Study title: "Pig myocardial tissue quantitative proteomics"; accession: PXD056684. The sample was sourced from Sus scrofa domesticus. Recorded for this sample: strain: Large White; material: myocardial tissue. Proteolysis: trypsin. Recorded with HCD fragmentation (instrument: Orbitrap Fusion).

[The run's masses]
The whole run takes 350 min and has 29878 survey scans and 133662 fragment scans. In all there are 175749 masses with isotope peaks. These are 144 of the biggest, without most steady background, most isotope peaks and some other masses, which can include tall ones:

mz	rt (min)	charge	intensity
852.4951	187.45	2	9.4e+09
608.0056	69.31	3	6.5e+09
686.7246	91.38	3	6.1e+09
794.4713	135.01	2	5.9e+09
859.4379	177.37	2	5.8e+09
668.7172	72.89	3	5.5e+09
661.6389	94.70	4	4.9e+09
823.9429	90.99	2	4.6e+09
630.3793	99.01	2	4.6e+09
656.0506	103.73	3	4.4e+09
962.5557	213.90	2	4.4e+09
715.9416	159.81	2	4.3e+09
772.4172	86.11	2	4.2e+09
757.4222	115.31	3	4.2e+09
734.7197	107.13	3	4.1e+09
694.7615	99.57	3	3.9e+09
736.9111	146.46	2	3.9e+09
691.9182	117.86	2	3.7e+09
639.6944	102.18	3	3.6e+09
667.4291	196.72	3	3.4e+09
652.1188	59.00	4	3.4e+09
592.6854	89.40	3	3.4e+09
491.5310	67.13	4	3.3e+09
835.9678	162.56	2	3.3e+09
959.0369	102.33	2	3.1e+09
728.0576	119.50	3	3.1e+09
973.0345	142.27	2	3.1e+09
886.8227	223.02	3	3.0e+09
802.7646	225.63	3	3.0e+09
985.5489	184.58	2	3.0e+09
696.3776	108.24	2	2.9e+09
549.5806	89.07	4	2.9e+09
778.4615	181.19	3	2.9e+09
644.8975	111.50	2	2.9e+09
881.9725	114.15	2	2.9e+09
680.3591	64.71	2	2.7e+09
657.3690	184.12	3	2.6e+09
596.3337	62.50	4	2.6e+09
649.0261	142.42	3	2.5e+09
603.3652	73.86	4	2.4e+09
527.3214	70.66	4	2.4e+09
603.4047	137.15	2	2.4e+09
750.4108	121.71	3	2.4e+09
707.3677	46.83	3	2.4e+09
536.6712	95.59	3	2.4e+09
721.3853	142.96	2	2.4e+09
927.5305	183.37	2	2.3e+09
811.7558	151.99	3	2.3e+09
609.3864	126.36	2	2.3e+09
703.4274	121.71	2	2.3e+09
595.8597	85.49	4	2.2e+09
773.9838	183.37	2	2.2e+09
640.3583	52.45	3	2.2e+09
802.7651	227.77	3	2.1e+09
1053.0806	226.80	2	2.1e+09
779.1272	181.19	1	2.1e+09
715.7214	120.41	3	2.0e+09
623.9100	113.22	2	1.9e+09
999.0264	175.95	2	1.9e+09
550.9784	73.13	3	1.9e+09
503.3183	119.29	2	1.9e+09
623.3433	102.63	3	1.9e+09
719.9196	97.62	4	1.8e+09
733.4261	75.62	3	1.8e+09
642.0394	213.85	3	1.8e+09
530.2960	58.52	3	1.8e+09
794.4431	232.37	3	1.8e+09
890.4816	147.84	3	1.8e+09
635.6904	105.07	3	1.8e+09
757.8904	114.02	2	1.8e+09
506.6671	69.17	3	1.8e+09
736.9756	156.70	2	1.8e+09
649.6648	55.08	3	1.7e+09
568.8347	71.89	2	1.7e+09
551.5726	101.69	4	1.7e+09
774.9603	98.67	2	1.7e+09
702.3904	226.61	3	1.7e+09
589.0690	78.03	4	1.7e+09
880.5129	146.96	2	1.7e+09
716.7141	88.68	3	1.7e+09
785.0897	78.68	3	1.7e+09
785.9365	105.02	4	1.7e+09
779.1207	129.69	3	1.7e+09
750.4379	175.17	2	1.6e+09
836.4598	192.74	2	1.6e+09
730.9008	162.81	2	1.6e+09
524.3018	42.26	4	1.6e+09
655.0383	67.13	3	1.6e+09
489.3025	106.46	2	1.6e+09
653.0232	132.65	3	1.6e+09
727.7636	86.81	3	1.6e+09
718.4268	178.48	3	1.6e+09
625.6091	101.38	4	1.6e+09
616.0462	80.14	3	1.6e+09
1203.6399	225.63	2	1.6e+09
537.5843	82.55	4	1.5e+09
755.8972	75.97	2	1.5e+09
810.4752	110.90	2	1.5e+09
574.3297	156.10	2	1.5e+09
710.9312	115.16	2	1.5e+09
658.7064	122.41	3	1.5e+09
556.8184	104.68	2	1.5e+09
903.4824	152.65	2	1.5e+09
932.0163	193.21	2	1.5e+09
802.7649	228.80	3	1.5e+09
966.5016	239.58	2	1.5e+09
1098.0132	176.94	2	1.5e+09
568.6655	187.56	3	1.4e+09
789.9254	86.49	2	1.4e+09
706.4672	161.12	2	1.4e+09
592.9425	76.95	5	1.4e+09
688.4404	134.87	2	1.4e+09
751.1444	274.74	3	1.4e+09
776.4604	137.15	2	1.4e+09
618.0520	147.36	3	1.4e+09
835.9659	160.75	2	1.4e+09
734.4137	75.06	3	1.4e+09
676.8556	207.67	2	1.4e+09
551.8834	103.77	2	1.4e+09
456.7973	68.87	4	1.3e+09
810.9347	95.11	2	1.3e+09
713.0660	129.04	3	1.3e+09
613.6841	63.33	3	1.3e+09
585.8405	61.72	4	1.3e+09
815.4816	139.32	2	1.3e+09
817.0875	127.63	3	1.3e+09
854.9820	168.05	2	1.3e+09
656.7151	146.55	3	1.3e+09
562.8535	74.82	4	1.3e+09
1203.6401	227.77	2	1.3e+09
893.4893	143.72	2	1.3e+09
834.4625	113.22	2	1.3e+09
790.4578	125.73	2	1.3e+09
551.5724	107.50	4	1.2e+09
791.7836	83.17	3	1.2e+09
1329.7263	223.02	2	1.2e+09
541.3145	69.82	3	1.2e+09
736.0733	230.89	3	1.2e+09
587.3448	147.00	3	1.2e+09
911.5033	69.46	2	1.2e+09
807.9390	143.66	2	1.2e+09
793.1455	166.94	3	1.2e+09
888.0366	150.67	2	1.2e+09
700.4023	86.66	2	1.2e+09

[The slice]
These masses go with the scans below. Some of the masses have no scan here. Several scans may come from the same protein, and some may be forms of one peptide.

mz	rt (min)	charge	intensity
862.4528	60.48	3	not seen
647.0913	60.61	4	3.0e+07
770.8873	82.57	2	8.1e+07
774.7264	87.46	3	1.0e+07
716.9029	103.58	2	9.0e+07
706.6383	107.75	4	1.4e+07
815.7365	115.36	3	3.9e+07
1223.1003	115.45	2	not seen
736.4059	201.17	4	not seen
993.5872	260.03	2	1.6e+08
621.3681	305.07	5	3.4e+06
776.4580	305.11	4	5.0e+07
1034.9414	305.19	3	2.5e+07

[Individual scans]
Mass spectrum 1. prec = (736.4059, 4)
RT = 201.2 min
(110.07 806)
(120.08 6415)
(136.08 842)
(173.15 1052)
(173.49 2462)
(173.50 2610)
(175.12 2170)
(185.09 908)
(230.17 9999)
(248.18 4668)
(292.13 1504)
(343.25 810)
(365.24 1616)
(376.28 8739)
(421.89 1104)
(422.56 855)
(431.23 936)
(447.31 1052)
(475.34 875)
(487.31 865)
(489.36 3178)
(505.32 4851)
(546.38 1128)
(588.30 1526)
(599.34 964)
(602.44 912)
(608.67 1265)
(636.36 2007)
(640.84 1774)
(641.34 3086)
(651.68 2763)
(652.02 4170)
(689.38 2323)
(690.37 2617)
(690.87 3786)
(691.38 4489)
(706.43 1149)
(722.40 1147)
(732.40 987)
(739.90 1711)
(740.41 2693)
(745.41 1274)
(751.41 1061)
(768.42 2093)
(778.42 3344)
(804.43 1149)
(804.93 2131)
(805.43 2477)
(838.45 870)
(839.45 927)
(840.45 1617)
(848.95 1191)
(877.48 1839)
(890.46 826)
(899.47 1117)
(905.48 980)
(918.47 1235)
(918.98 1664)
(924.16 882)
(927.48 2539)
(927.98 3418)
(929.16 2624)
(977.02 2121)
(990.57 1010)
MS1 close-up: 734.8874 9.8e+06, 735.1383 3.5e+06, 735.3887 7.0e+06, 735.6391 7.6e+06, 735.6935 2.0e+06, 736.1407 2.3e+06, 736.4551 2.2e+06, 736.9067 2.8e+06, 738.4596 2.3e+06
Peaks accounted for: 120.08 imm(F), 175.12 y1, 230.17 intact tag, 431.23 y3, 608.67 b9³⁺, 651.68 b10³⁺, 652.02 b10³⁺ M+1, 689.38 b11³⁺, 722.40 b12³⁺, 751.41 b13³⁺, 778.42 y6, 877.48 y7, 977.02 b10²⁺, 990.57 y8
Leading candidate: (tmt)-SEK(tmt)EEK(tmt)EFEELVSFIQQR
ID confidence: highly likely, 90%
Protein: Titin (A0A480SN35)

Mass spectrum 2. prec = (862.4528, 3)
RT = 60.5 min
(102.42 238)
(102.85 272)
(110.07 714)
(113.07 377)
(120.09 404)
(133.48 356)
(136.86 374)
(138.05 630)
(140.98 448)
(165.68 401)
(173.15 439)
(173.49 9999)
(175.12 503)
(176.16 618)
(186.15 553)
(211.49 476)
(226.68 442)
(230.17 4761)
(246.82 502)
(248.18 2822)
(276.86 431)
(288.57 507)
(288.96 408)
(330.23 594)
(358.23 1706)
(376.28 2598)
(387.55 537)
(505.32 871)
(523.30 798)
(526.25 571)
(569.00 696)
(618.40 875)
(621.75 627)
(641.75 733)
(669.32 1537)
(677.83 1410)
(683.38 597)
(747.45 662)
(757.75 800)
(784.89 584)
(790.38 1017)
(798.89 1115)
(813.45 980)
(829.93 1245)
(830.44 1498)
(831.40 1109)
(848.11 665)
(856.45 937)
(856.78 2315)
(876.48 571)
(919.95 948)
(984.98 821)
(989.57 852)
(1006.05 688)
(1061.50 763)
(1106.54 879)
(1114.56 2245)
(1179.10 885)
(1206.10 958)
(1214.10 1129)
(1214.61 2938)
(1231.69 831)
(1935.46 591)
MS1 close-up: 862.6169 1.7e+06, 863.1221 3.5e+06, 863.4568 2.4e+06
Peaks accounted for: 110.07 imm(H), 230.17 intact tag, 330.23 a1, 358.23 b1, 376.28 y1, 505.32 y2, 618.40 y3, 669.32 b9-NH3²⁺, 677.83 b9²⁺, 747.45 y4, 790.38 b11-NH3²⁺, 798.89 b11²⁺, 813.45 y11²⁺, 831.40 b5, 856.45 precursor-H2O³⁺, 856.78 precursor-NH3³⁺, 876.48 y5, 919.95 b13²⁺, 989.57 y6, 1061.50 b7, 1114.56 y16²⁺, 1231.69 y8
Leading candidate: (tmt)-QSQEEETHRLEIEEIEK(tmt)
ID confidence: almost certain, 99%
Protein: Titin (A0A480SN35)

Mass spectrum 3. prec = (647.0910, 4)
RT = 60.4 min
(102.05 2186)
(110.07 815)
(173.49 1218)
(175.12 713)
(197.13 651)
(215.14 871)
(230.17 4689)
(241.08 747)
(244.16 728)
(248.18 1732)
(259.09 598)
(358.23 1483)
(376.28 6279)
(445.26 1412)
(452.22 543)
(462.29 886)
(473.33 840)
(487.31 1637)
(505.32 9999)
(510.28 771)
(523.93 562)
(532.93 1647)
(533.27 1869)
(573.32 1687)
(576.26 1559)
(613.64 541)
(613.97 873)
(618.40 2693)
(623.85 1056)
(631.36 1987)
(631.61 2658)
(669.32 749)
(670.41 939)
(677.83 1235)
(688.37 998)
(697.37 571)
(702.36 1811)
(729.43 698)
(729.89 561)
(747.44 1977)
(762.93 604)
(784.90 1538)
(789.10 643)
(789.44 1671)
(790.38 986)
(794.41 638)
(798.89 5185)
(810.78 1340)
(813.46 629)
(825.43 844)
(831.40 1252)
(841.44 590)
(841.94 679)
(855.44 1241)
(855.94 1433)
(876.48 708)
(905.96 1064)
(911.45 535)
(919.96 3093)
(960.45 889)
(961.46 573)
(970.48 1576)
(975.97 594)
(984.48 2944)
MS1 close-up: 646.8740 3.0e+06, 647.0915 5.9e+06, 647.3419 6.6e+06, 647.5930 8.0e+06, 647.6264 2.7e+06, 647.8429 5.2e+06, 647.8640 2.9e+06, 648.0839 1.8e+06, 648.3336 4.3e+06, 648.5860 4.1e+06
The same neutral mass as scan 2, at another charge and at about the same time. Shared peaks include that scan's b11²⁺, b13²⁺, y1, y2, y3, y4, y5 and y11²⁺.
Peaks accounted for: 102.05 imm(E), 110.07 imm(H), 230.17 intact tag, 241.08 internal EE-H2O, 244.16 y2-H2O²⁺, 259.09 internal EE, 358.23 b1, 376.28 y1, 445.26 b2, 452.22 b9³⁺, 487.31 y2-H2O, 505.32 y2, 532.93 b11³⁺, 533.27 b11³⁺ M+1, 573.32 b3, 613.64 b13³⁺, 613.97 b13³⁺ M+1, 618.40 y3, 669.32 b9-NH3²⁺, 677.83 b9²⁺, 702.36 b4, 729.43 y4-H2O, 747.44 y4, 762.93 y10²⁺, 790.38 b11-NH3²⁺, 798.89 b11²⁺, 813.46 y11²⁺, 831.40 b5, 855.44 b12²⁺, 855.94 b12²⁺ M+1, 876.48 y5, 911.45 b13-NH3²⁺, 919.96 b13²⁺, 960.45 b6, 975.97 b14-NH3²⁺, 984.48 b14²⁺
Leading candidate: (tmt)-QSQEEETHRLEIEEIEK(tmt)
ID confidence: almost certain, 99%
Protein: Titin (A0A480SN35)

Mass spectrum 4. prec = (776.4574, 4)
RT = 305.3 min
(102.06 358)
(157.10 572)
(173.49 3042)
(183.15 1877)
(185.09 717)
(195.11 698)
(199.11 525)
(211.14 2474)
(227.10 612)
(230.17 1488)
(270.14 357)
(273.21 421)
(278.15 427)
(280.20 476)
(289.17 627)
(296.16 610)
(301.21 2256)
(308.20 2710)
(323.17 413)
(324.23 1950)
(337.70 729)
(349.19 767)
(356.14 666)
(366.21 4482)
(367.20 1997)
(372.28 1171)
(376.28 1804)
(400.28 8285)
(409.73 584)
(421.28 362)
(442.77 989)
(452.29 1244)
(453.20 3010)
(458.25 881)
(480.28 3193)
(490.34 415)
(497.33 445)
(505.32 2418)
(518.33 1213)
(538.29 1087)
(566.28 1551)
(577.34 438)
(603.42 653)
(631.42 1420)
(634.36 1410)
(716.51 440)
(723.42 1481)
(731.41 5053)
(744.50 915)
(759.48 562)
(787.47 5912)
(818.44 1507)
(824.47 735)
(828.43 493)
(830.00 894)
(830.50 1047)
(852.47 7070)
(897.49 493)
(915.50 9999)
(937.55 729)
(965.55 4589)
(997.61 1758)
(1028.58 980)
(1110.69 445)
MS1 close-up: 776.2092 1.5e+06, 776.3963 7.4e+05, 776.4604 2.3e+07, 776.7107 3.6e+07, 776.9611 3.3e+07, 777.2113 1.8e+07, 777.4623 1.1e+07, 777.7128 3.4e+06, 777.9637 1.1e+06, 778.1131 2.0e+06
Peaks accounted for: 102.06 imm(E), 157.10 internal PS-CO, 183.15 internal IP-CO, 185.09 internal PS, 195.11 internal PP, 199.11 internal PT, 211.14 internal IP, 227.10 internal PE, 230.17 intact tag, 270.14 internal PTA, 273.21 a1, 278.15 internal PPT-H2O, 296.16 internal PPT, 301.21 b1, 308.20 internal IPP, 324.23 internal IPL, 356.14 internal PEE, 366.21 y4²⁺, 367.20 internal PPTA, 372.28 a2, 376.28 y1, 400.28 b2, 409.73 y5²⁺, 421.28 internal IPPI, 453.20 internal PPEE, 458.25 y6²⁺, 480.28 internal PPTAI, 497.33 b3, 505.32 y2, 518.33 internal PPIPL, 566.28 internal PPEEI, 577.34 internal PPTAIP, 631.42 internal PPIPLL, 634.36 y3, 723.42 b5, 731.41 y4, 818.44 y5, 824.47 a6, 830.00 y13²⁺, 830.50 y13²⁺ M+1, 852.47 b6, 897.49 y6-H2O, 915.50 y6, 937.55 a7, 965.55 b7, 1028.58 y7
Leading candidate: (tmt)-AVPPEEIPPTAIPPIPLLLPSPEEK(tmt)
ID confidence: almost certain, 99%
Protein: Titin (A0A480SN35)

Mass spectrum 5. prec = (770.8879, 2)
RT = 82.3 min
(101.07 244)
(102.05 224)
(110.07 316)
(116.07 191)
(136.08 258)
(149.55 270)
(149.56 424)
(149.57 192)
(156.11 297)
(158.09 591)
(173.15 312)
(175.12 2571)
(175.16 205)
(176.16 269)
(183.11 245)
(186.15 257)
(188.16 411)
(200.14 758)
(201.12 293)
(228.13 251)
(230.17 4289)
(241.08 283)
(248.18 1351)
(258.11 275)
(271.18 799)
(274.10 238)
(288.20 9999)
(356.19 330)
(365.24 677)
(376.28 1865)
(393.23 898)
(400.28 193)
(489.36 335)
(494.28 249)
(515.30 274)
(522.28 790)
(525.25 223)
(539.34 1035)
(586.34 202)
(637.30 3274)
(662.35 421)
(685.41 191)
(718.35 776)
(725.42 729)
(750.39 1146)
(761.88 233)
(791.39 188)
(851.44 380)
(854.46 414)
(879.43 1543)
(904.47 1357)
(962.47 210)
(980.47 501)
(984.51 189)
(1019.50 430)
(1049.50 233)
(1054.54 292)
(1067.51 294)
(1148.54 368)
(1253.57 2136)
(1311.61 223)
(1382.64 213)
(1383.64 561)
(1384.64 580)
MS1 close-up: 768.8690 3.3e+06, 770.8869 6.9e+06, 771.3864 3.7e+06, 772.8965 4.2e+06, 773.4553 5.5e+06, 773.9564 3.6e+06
Peaks accounted for: 102.05 imm(E), 136.08 imm(Y), 158.09 y1-NH3, 175.12 y1, 230.17 intact tag, 271.18 y2-NH3, 274.10 internal SAD, 288.20 y2, 365.24 a1, 393.23 b1, 494.28 a2, 522.28 b2, 637.30 b3, 662.35 y6, 750.39 b4, 761.88 precursor-H2O²⁺, 791.39 y7, 851.44 a5, 879.43 b5, 904.47 y8, 962.47 b6-H2O, 980.47 b6, 1019.50 y9, 1049.50 b7-H2O, 1067.51 b7, 1148.54 y10, 1253.57 b9
Leading candidate: (tmt)-YEDLETSADLR
ID confidence: almost certain, 99%
Protein: Titin (A0A480SN35)

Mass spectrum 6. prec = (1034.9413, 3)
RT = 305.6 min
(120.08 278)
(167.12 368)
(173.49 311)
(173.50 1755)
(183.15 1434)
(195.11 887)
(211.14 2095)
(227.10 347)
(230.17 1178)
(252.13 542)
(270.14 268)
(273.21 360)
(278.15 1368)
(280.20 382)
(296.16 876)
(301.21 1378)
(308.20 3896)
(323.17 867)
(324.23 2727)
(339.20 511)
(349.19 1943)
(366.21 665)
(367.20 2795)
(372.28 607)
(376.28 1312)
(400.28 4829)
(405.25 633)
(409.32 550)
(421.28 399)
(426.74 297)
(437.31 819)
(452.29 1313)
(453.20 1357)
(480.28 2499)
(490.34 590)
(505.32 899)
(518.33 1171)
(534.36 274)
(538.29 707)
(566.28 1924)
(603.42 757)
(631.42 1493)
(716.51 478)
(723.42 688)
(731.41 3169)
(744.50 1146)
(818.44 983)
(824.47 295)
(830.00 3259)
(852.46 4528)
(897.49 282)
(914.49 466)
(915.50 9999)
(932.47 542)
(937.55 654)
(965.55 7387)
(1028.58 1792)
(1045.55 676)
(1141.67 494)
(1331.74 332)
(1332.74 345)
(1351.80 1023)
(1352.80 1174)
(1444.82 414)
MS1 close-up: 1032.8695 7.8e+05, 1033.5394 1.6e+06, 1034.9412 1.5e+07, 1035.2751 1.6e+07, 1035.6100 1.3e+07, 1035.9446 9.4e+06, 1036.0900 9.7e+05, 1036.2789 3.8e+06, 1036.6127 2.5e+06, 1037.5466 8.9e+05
The same neutral mass as scan 4, at another charge and at about the same time. Shared peaks include that scan's y1, y2, y4, y4²⁺, y5, y6, y7 and y13²⁺.
Peaks accounted for: 167.12 internal PP-CO, 183.15 internal IP-CO, 195.11 internal PP, 211.14 internal IP, 227.10 internal PE, 230.17 intact tag, 252.13 internal PTA-H2O, 270.14 internal PTA, 273.21 a1, 278.15 internal PPT-H2O, 296.16 internal PPT, 301.21 b1, 308.20 internal IPP, 324.23 internal IPL, 366.21 y4²⁺, 367.20 internal PPTA, 372.28 a2, 376.28 y1, 400.28 b2, 405.25 internal PPIP, 421.28 internal IPPI, 437.31 internal IPLL, 453.20 internal PPEE, 480.28 internal PPTAI, 505.32 y2, 518.33 internal PPIPL, 534.36 internal PIPLL, 566.28 internal PPEEI, 631.42 internal PPIPLL, 723.42 b5, 731.41 y4, 818.44 y5, 824.47 a6, 830.00 y13²⁺, 852.46 b6, 897.49 y6-H2O, 915.50 y6, 937.55 a7, 965.55 b7, 1028.58 y7, 1141.67 y8, 1331.74 b11, 1332.74 b11 M+1, 1351.80 y10, 1352.80 y10 M+1, 1444.82 b12
Leading candidate: (tmt)-AVPPEEIPPTAIPPIPLLLPSPEEK(tmt)
ID confidence: almost certain, 99%
Protein: Titin (A0A480SN35)

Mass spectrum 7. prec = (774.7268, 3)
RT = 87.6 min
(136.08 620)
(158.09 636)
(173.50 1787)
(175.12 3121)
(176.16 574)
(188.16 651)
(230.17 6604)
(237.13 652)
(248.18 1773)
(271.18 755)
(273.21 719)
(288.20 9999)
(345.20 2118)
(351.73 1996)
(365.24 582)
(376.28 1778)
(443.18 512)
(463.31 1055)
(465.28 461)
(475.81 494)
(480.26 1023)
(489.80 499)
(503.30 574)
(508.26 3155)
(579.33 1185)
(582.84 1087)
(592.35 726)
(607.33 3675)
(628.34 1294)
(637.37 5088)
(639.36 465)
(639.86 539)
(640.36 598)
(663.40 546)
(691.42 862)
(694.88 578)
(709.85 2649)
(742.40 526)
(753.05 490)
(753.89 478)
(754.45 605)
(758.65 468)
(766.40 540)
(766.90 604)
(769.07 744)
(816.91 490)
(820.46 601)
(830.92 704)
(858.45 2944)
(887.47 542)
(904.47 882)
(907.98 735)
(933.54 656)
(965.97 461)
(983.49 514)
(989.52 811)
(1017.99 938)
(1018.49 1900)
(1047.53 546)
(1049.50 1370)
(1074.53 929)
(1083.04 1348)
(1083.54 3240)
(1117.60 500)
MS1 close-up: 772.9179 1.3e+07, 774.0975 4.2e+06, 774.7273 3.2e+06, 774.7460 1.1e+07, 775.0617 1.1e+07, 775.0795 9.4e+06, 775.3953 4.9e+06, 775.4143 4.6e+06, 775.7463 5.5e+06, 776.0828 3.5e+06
Compared with scan 5, this peptide measures about 781.40 Da heavier. Shared peaks include scan 5's y1, y2 and y8.
Peaks accounted for: 136.08 imm(Y), 158.09 y1-NH3, 175.12 y1, 230.17 intact tag, 271.18 y2-NH3, 288.20 y2, 365.24 a1, 709.85 b7²⁺, 766.40 b8²⁺, 766.90 b8²⁺ M+1, 830.92 b9²⁺, 904.47 y8, 1017.99 b13²⁺, 1018.49 b13²⁺ M+1, 1074.53 b14²⁺
Leading candidate: (tmt)-YTC(cam)K(tmt)YEDLETSADLR
ID confidence: highly likely, 90%
Protein: Titin (A0A480SN35)
Looks chimeric with: (tmt)-DYVPTEDSPRLEVESK(tmt), 3+, precursor 774.75. Ions: 376.28 y1, 463.31 y2, 508.26 b2, 592.35 y3, 607.33 b3, 691.42 y4, 820.46 y5, 933.54 y6, 1049.50 b7

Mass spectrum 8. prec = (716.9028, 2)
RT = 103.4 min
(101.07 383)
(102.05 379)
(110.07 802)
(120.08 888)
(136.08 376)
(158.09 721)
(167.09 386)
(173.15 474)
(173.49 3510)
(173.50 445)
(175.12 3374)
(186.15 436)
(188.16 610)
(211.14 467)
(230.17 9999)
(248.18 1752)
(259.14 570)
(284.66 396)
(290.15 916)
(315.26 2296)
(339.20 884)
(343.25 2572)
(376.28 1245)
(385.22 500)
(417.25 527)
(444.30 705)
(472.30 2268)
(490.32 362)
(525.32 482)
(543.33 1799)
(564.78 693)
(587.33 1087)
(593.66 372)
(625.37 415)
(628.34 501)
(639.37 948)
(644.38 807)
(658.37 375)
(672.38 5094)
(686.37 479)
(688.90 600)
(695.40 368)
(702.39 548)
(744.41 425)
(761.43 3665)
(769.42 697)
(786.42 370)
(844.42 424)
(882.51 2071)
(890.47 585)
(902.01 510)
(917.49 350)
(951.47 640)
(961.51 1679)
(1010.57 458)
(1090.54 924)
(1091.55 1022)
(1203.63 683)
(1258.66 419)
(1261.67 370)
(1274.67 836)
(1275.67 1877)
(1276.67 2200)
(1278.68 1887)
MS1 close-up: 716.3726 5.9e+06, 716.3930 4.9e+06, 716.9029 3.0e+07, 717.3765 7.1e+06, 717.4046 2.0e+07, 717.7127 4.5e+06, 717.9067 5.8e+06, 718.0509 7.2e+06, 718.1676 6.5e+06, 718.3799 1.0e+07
Peaks accounted for: 101.07 imm(Q), 102.05 imm(E), 120.08 imm(F), 158.09 y1-NH3, 175.12 y1, 211.14 internal PI, 230.17 intact tag, 259.14 y2-NH3, 315.26 a1, 339.20 internal PIQ, 343.25 b1, 444.30 a2, 472.30 b2, 525.32 b3-H2O, 543.33 b3, 644.38 a4, 672.38 b4, 744.41 y6-NH3, 761.43 y6, 769.42 b5, 882.51 b6, 890.47 y7, 961.51 y8, 1010.57 b7, 1090.54 y9, 1091.55 y9 M+1
Leading candidate: (tmt)-IEAEPIQFTR
ID confidence: almost certain, 99%
Protein: Titin (A0A480SN35)

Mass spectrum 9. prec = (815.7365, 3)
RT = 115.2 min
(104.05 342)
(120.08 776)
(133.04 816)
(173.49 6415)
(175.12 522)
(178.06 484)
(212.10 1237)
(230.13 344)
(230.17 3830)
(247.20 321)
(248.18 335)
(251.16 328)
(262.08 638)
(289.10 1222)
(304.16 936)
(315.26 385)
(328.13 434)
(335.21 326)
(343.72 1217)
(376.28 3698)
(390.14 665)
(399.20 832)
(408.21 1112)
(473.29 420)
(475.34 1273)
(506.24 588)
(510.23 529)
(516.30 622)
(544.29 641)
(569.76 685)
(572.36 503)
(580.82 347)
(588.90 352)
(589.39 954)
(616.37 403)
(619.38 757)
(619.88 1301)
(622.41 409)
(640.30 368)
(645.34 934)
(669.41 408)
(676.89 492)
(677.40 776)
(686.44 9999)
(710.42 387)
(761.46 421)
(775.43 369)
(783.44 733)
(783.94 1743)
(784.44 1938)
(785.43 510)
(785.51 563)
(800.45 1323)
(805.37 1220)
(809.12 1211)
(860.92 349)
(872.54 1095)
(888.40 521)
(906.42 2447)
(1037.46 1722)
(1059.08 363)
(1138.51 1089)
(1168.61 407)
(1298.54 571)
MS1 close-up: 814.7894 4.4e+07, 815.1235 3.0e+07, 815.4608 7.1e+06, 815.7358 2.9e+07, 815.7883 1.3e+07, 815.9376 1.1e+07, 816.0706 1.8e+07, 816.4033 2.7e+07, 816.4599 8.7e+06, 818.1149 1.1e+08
Peaks accounted for: 104.05 imm(M), 120.08 imm(F), 133.04 imm(C(cam)), 212.10 internal PN, 230.17 intact tag, 262.08 internal TC(cam), 289.10 internal C(cam)Q, 335.21 y4-NH3²⁺, 343.72 y4²⁺, 376.28 y1, 390.14 internal QTC(cam), 475.34 y2, 516.30 a3, 544.29 b3, 572.36 y3-NH3, 589.39 y3, 645.34 b4, 669.41 y4-NH3, 686.44 y4, 785.51 y5, 805.37 b5, 872.54 y6, 888.40 b6-H2O, 906.42 b6, 1037.46 b7, 1138.51 b8, 1298.54 b9
Leading candidate: (tmt)-EGQTC(cam)TMTC(cam)QFSVPNVK(tmt)
ID confidence: almost certain, 99%
Protein: Titin (A0A480SN35)

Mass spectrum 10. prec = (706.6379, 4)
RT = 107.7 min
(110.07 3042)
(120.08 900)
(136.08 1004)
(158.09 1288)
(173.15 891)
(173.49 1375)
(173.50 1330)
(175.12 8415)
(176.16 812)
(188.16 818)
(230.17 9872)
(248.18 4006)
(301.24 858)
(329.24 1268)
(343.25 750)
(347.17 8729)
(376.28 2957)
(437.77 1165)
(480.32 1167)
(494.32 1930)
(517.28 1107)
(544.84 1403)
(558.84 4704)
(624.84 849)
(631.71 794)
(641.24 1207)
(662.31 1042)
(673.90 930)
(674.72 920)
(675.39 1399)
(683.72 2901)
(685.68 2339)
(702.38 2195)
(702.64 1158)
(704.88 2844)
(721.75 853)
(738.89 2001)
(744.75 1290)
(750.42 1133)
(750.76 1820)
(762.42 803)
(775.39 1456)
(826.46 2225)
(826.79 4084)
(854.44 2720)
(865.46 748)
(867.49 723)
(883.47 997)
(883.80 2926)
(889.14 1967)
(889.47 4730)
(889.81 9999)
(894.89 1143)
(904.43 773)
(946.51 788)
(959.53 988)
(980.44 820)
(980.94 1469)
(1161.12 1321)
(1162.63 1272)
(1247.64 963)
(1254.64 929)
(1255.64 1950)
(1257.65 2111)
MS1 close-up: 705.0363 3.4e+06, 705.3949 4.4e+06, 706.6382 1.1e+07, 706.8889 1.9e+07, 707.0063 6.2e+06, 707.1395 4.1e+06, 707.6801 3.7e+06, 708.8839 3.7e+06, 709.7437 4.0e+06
Peaks accounted for: 120.08 imm(F), 158.09 y1-NH3, 175.12 y1, 230.17 intact tag, 347.17 y3, 437.77 b4²⁺, 494.32 b5²⁺, 517.28 b3, 558.84 b6²⁺, 662.31 y6, 683.72 b12³⁺, 702.38 precursor-NH3⁴⁺, 702.64 precursor-NH3⁴⁺ M+1, 704.88 y10²⁺, 750.42 b14³⁺, 750.76 b14³⁺ M+1, 775.39 y7, 826.46 b16³⁺, 826.79 b16³⁺ M+1, 854.44 y13²⁺, 883.80 b18³⁺, 904.43 y8
Leading candidate: (tmt)-GTEK(tmt)LEPSDK(tmt)FEISIDGDR
ID confidence: almost certain, 99%
Protein: Titin (A0A480SN35)

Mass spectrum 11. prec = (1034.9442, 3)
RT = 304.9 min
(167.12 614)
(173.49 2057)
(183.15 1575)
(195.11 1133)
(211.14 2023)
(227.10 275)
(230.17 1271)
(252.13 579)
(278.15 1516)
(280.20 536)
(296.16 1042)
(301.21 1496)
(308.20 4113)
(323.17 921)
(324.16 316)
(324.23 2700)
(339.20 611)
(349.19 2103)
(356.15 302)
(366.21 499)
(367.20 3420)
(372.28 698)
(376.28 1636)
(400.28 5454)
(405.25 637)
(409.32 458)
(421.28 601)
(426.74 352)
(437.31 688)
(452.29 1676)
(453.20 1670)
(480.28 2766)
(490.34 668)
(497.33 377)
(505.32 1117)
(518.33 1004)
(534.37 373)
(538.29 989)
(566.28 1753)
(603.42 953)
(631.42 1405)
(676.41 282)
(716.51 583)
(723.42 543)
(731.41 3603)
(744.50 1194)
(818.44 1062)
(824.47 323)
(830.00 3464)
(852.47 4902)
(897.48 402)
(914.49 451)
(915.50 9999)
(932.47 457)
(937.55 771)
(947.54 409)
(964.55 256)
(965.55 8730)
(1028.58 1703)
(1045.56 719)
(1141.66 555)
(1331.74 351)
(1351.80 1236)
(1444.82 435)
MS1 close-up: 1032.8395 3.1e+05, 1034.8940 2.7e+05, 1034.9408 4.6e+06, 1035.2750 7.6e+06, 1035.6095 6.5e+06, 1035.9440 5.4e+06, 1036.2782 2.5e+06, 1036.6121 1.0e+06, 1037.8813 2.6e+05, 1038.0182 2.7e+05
The same precursor as scan 6. Shared peaks include scan 6's y4, y4²⁺, y5, y6, y7, y8, y10 and y13²⁺.
Peaks accounted for: 167.12 internal PP-CO, 183.15 internal IP-CO, 195.11 internal PP, 211.14 internal IP, 227.10 internal PE, 230.17 intact tag, 278.15 internal PPT-H2O, 296.16 internal PPT, 301.21 b1, 308.20 internal IPP, 324.16 internal PPE, 324.23 internal IPL, 356.15 internal PEE, 366.21 y4²⁺, 367.20 internal PPTA, 372.28 a2, 376.28 y1, 400.28 b2, 405.25 internal PPIP, 421.28 internal IPPI, 437.31 internal IPLL, 453.20 internal PPEE, 480.28 internal PPTAI, 497.33 b3, 505.32 y2, 518.33 internal PPIPL, 534.37 internal PIPLL, 566.28 internal PPEEI, 631.42 internal PPIPLL, 676.41 y10²⁺, 723.42 b5, 731.41 y4, 818.44 y5, 824.47 a6, 830.00 y13²⁺, 852.47 b6, 897.48 y6-H2O, 915.50 y6, 937.55 a7, 947.54 b7-H2O, 965.55 b7, 1028.58 y7, 1141.66 y8, 1331.74 b11, 1351.80 y10, 1444.82 b12
Leading candidate: (tmt)-AVPPEEIPPTAIPPIPLLLPSPEEK(tmt)
ID confidence: almost certain, 99%
Protein: Titin (A0A480SN35)

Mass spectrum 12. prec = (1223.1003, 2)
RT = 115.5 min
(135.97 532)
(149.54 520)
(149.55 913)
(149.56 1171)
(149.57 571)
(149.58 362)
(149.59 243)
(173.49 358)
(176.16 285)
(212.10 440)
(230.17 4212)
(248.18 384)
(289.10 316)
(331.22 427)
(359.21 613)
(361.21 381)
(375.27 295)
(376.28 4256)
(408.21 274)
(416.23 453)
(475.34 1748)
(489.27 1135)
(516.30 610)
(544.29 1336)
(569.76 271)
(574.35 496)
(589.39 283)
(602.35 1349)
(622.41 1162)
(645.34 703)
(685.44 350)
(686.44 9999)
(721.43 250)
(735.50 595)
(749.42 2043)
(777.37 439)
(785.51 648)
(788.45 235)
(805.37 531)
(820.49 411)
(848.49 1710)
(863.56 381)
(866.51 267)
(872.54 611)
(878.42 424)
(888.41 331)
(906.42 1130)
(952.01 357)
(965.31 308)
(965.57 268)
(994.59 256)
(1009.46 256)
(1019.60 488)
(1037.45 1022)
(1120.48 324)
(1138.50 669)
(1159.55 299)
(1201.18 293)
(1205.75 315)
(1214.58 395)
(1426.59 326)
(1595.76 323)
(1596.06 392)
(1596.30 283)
Same neutral mass as scan 9, at another charge and at about the same time. The peaks in common include that scan's b7, b8, y1, y2, y3, y4, y5 and y6.
Peaks accounted for: 212.10 internal PN, 230.17 intact tag, 289.10 internal C(cam)Q, 331.22 a1, 359.21 b1, 376.28 y1, 416.23 b2, 475.34 y2, 516.30 a3, 544.29 b3, 589.39 y3, 645.34 b4, 686.44 y4, 777.37 a5, 785.51 y5, 805.37 b5, 872.54 y6, 878.42 a6, 888.41 b6-H2O, 906.42 b6, 1009.46 a7, 1037.45 b7, 1138.50 b8, 1214.58 precursor-NH3²⁺, 1426.59 b10
Leading candidate: (tmt)-EGQTC(cam)TMTC(cam)QFSVPNVK(tmt)
ID confidence: almost certain, 99%
Protein: Titin (A0A480SN35)

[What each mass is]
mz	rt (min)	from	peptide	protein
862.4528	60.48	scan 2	(tmt)-QSQEEETHRLEIEEIEK(tmt)	Titin (A0A480SN35)
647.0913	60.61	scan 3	(tmt)-QSQEEETHRLEIEEIEK(tmt)	Titin (A0A480SN35)
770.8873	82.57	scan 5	(tmt)-YEDLETSADLR	Titin (A0A480SN35)
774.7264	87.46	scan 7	(tmt)-YTC(cam)K(tmt)YEDLETSADLR	Titin (A0A480SN35)
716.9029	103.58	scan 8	(tmt)-IEAEPIQFTR	Titin (A0A480SN35)
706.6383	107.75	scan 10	(tmt)-GTEK(tmt)LEPSDK(tmt)FEISIDGDR	Titin (A0A480SN35)
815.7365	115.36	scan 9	(tmt)-EGQTC(cam)TMTC(cam)QFSVPNVK(tmt)	Titin (A0A480SN35)
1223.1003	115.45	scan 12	(tmt)-EGQTC(cam)TMTC(cam)QFSVPNVK(tmt)	Titin (A0A480SN35)
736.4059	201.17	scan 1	(tmt)-SEK(tmt)EEK(tmt)EFEELVSFIQQR	Titin (A0A480SN35)
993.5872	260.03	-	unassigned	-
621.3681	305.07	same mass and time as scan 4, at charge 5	(tmt)-AVPPEEIPPTAIPPIPLLLPSPEEK(tmt)	Titin (A0A480SN35)
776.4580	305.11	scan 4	(tmt)-AVPPEEIPPTAIPPIPLLLPSPEEK(tmt)	Titin (A0A480SN35)
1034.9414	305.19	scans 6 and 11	(tmt)-AVPPEEIPPTAIPPIPLLLPSPEEK(tmt)	Titin (A0A480SN35)

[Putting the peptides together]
- Scans 1, 2, 3, 4, 5, 6, 7, 8, 9, 10, 11 and 12: 8 peptides of Titin (A0A480SN35). These scans cover residues 4082-4116, 4160-4178, 4225-4241, 4281-4305 and 4418-4442 of its 28113 residues.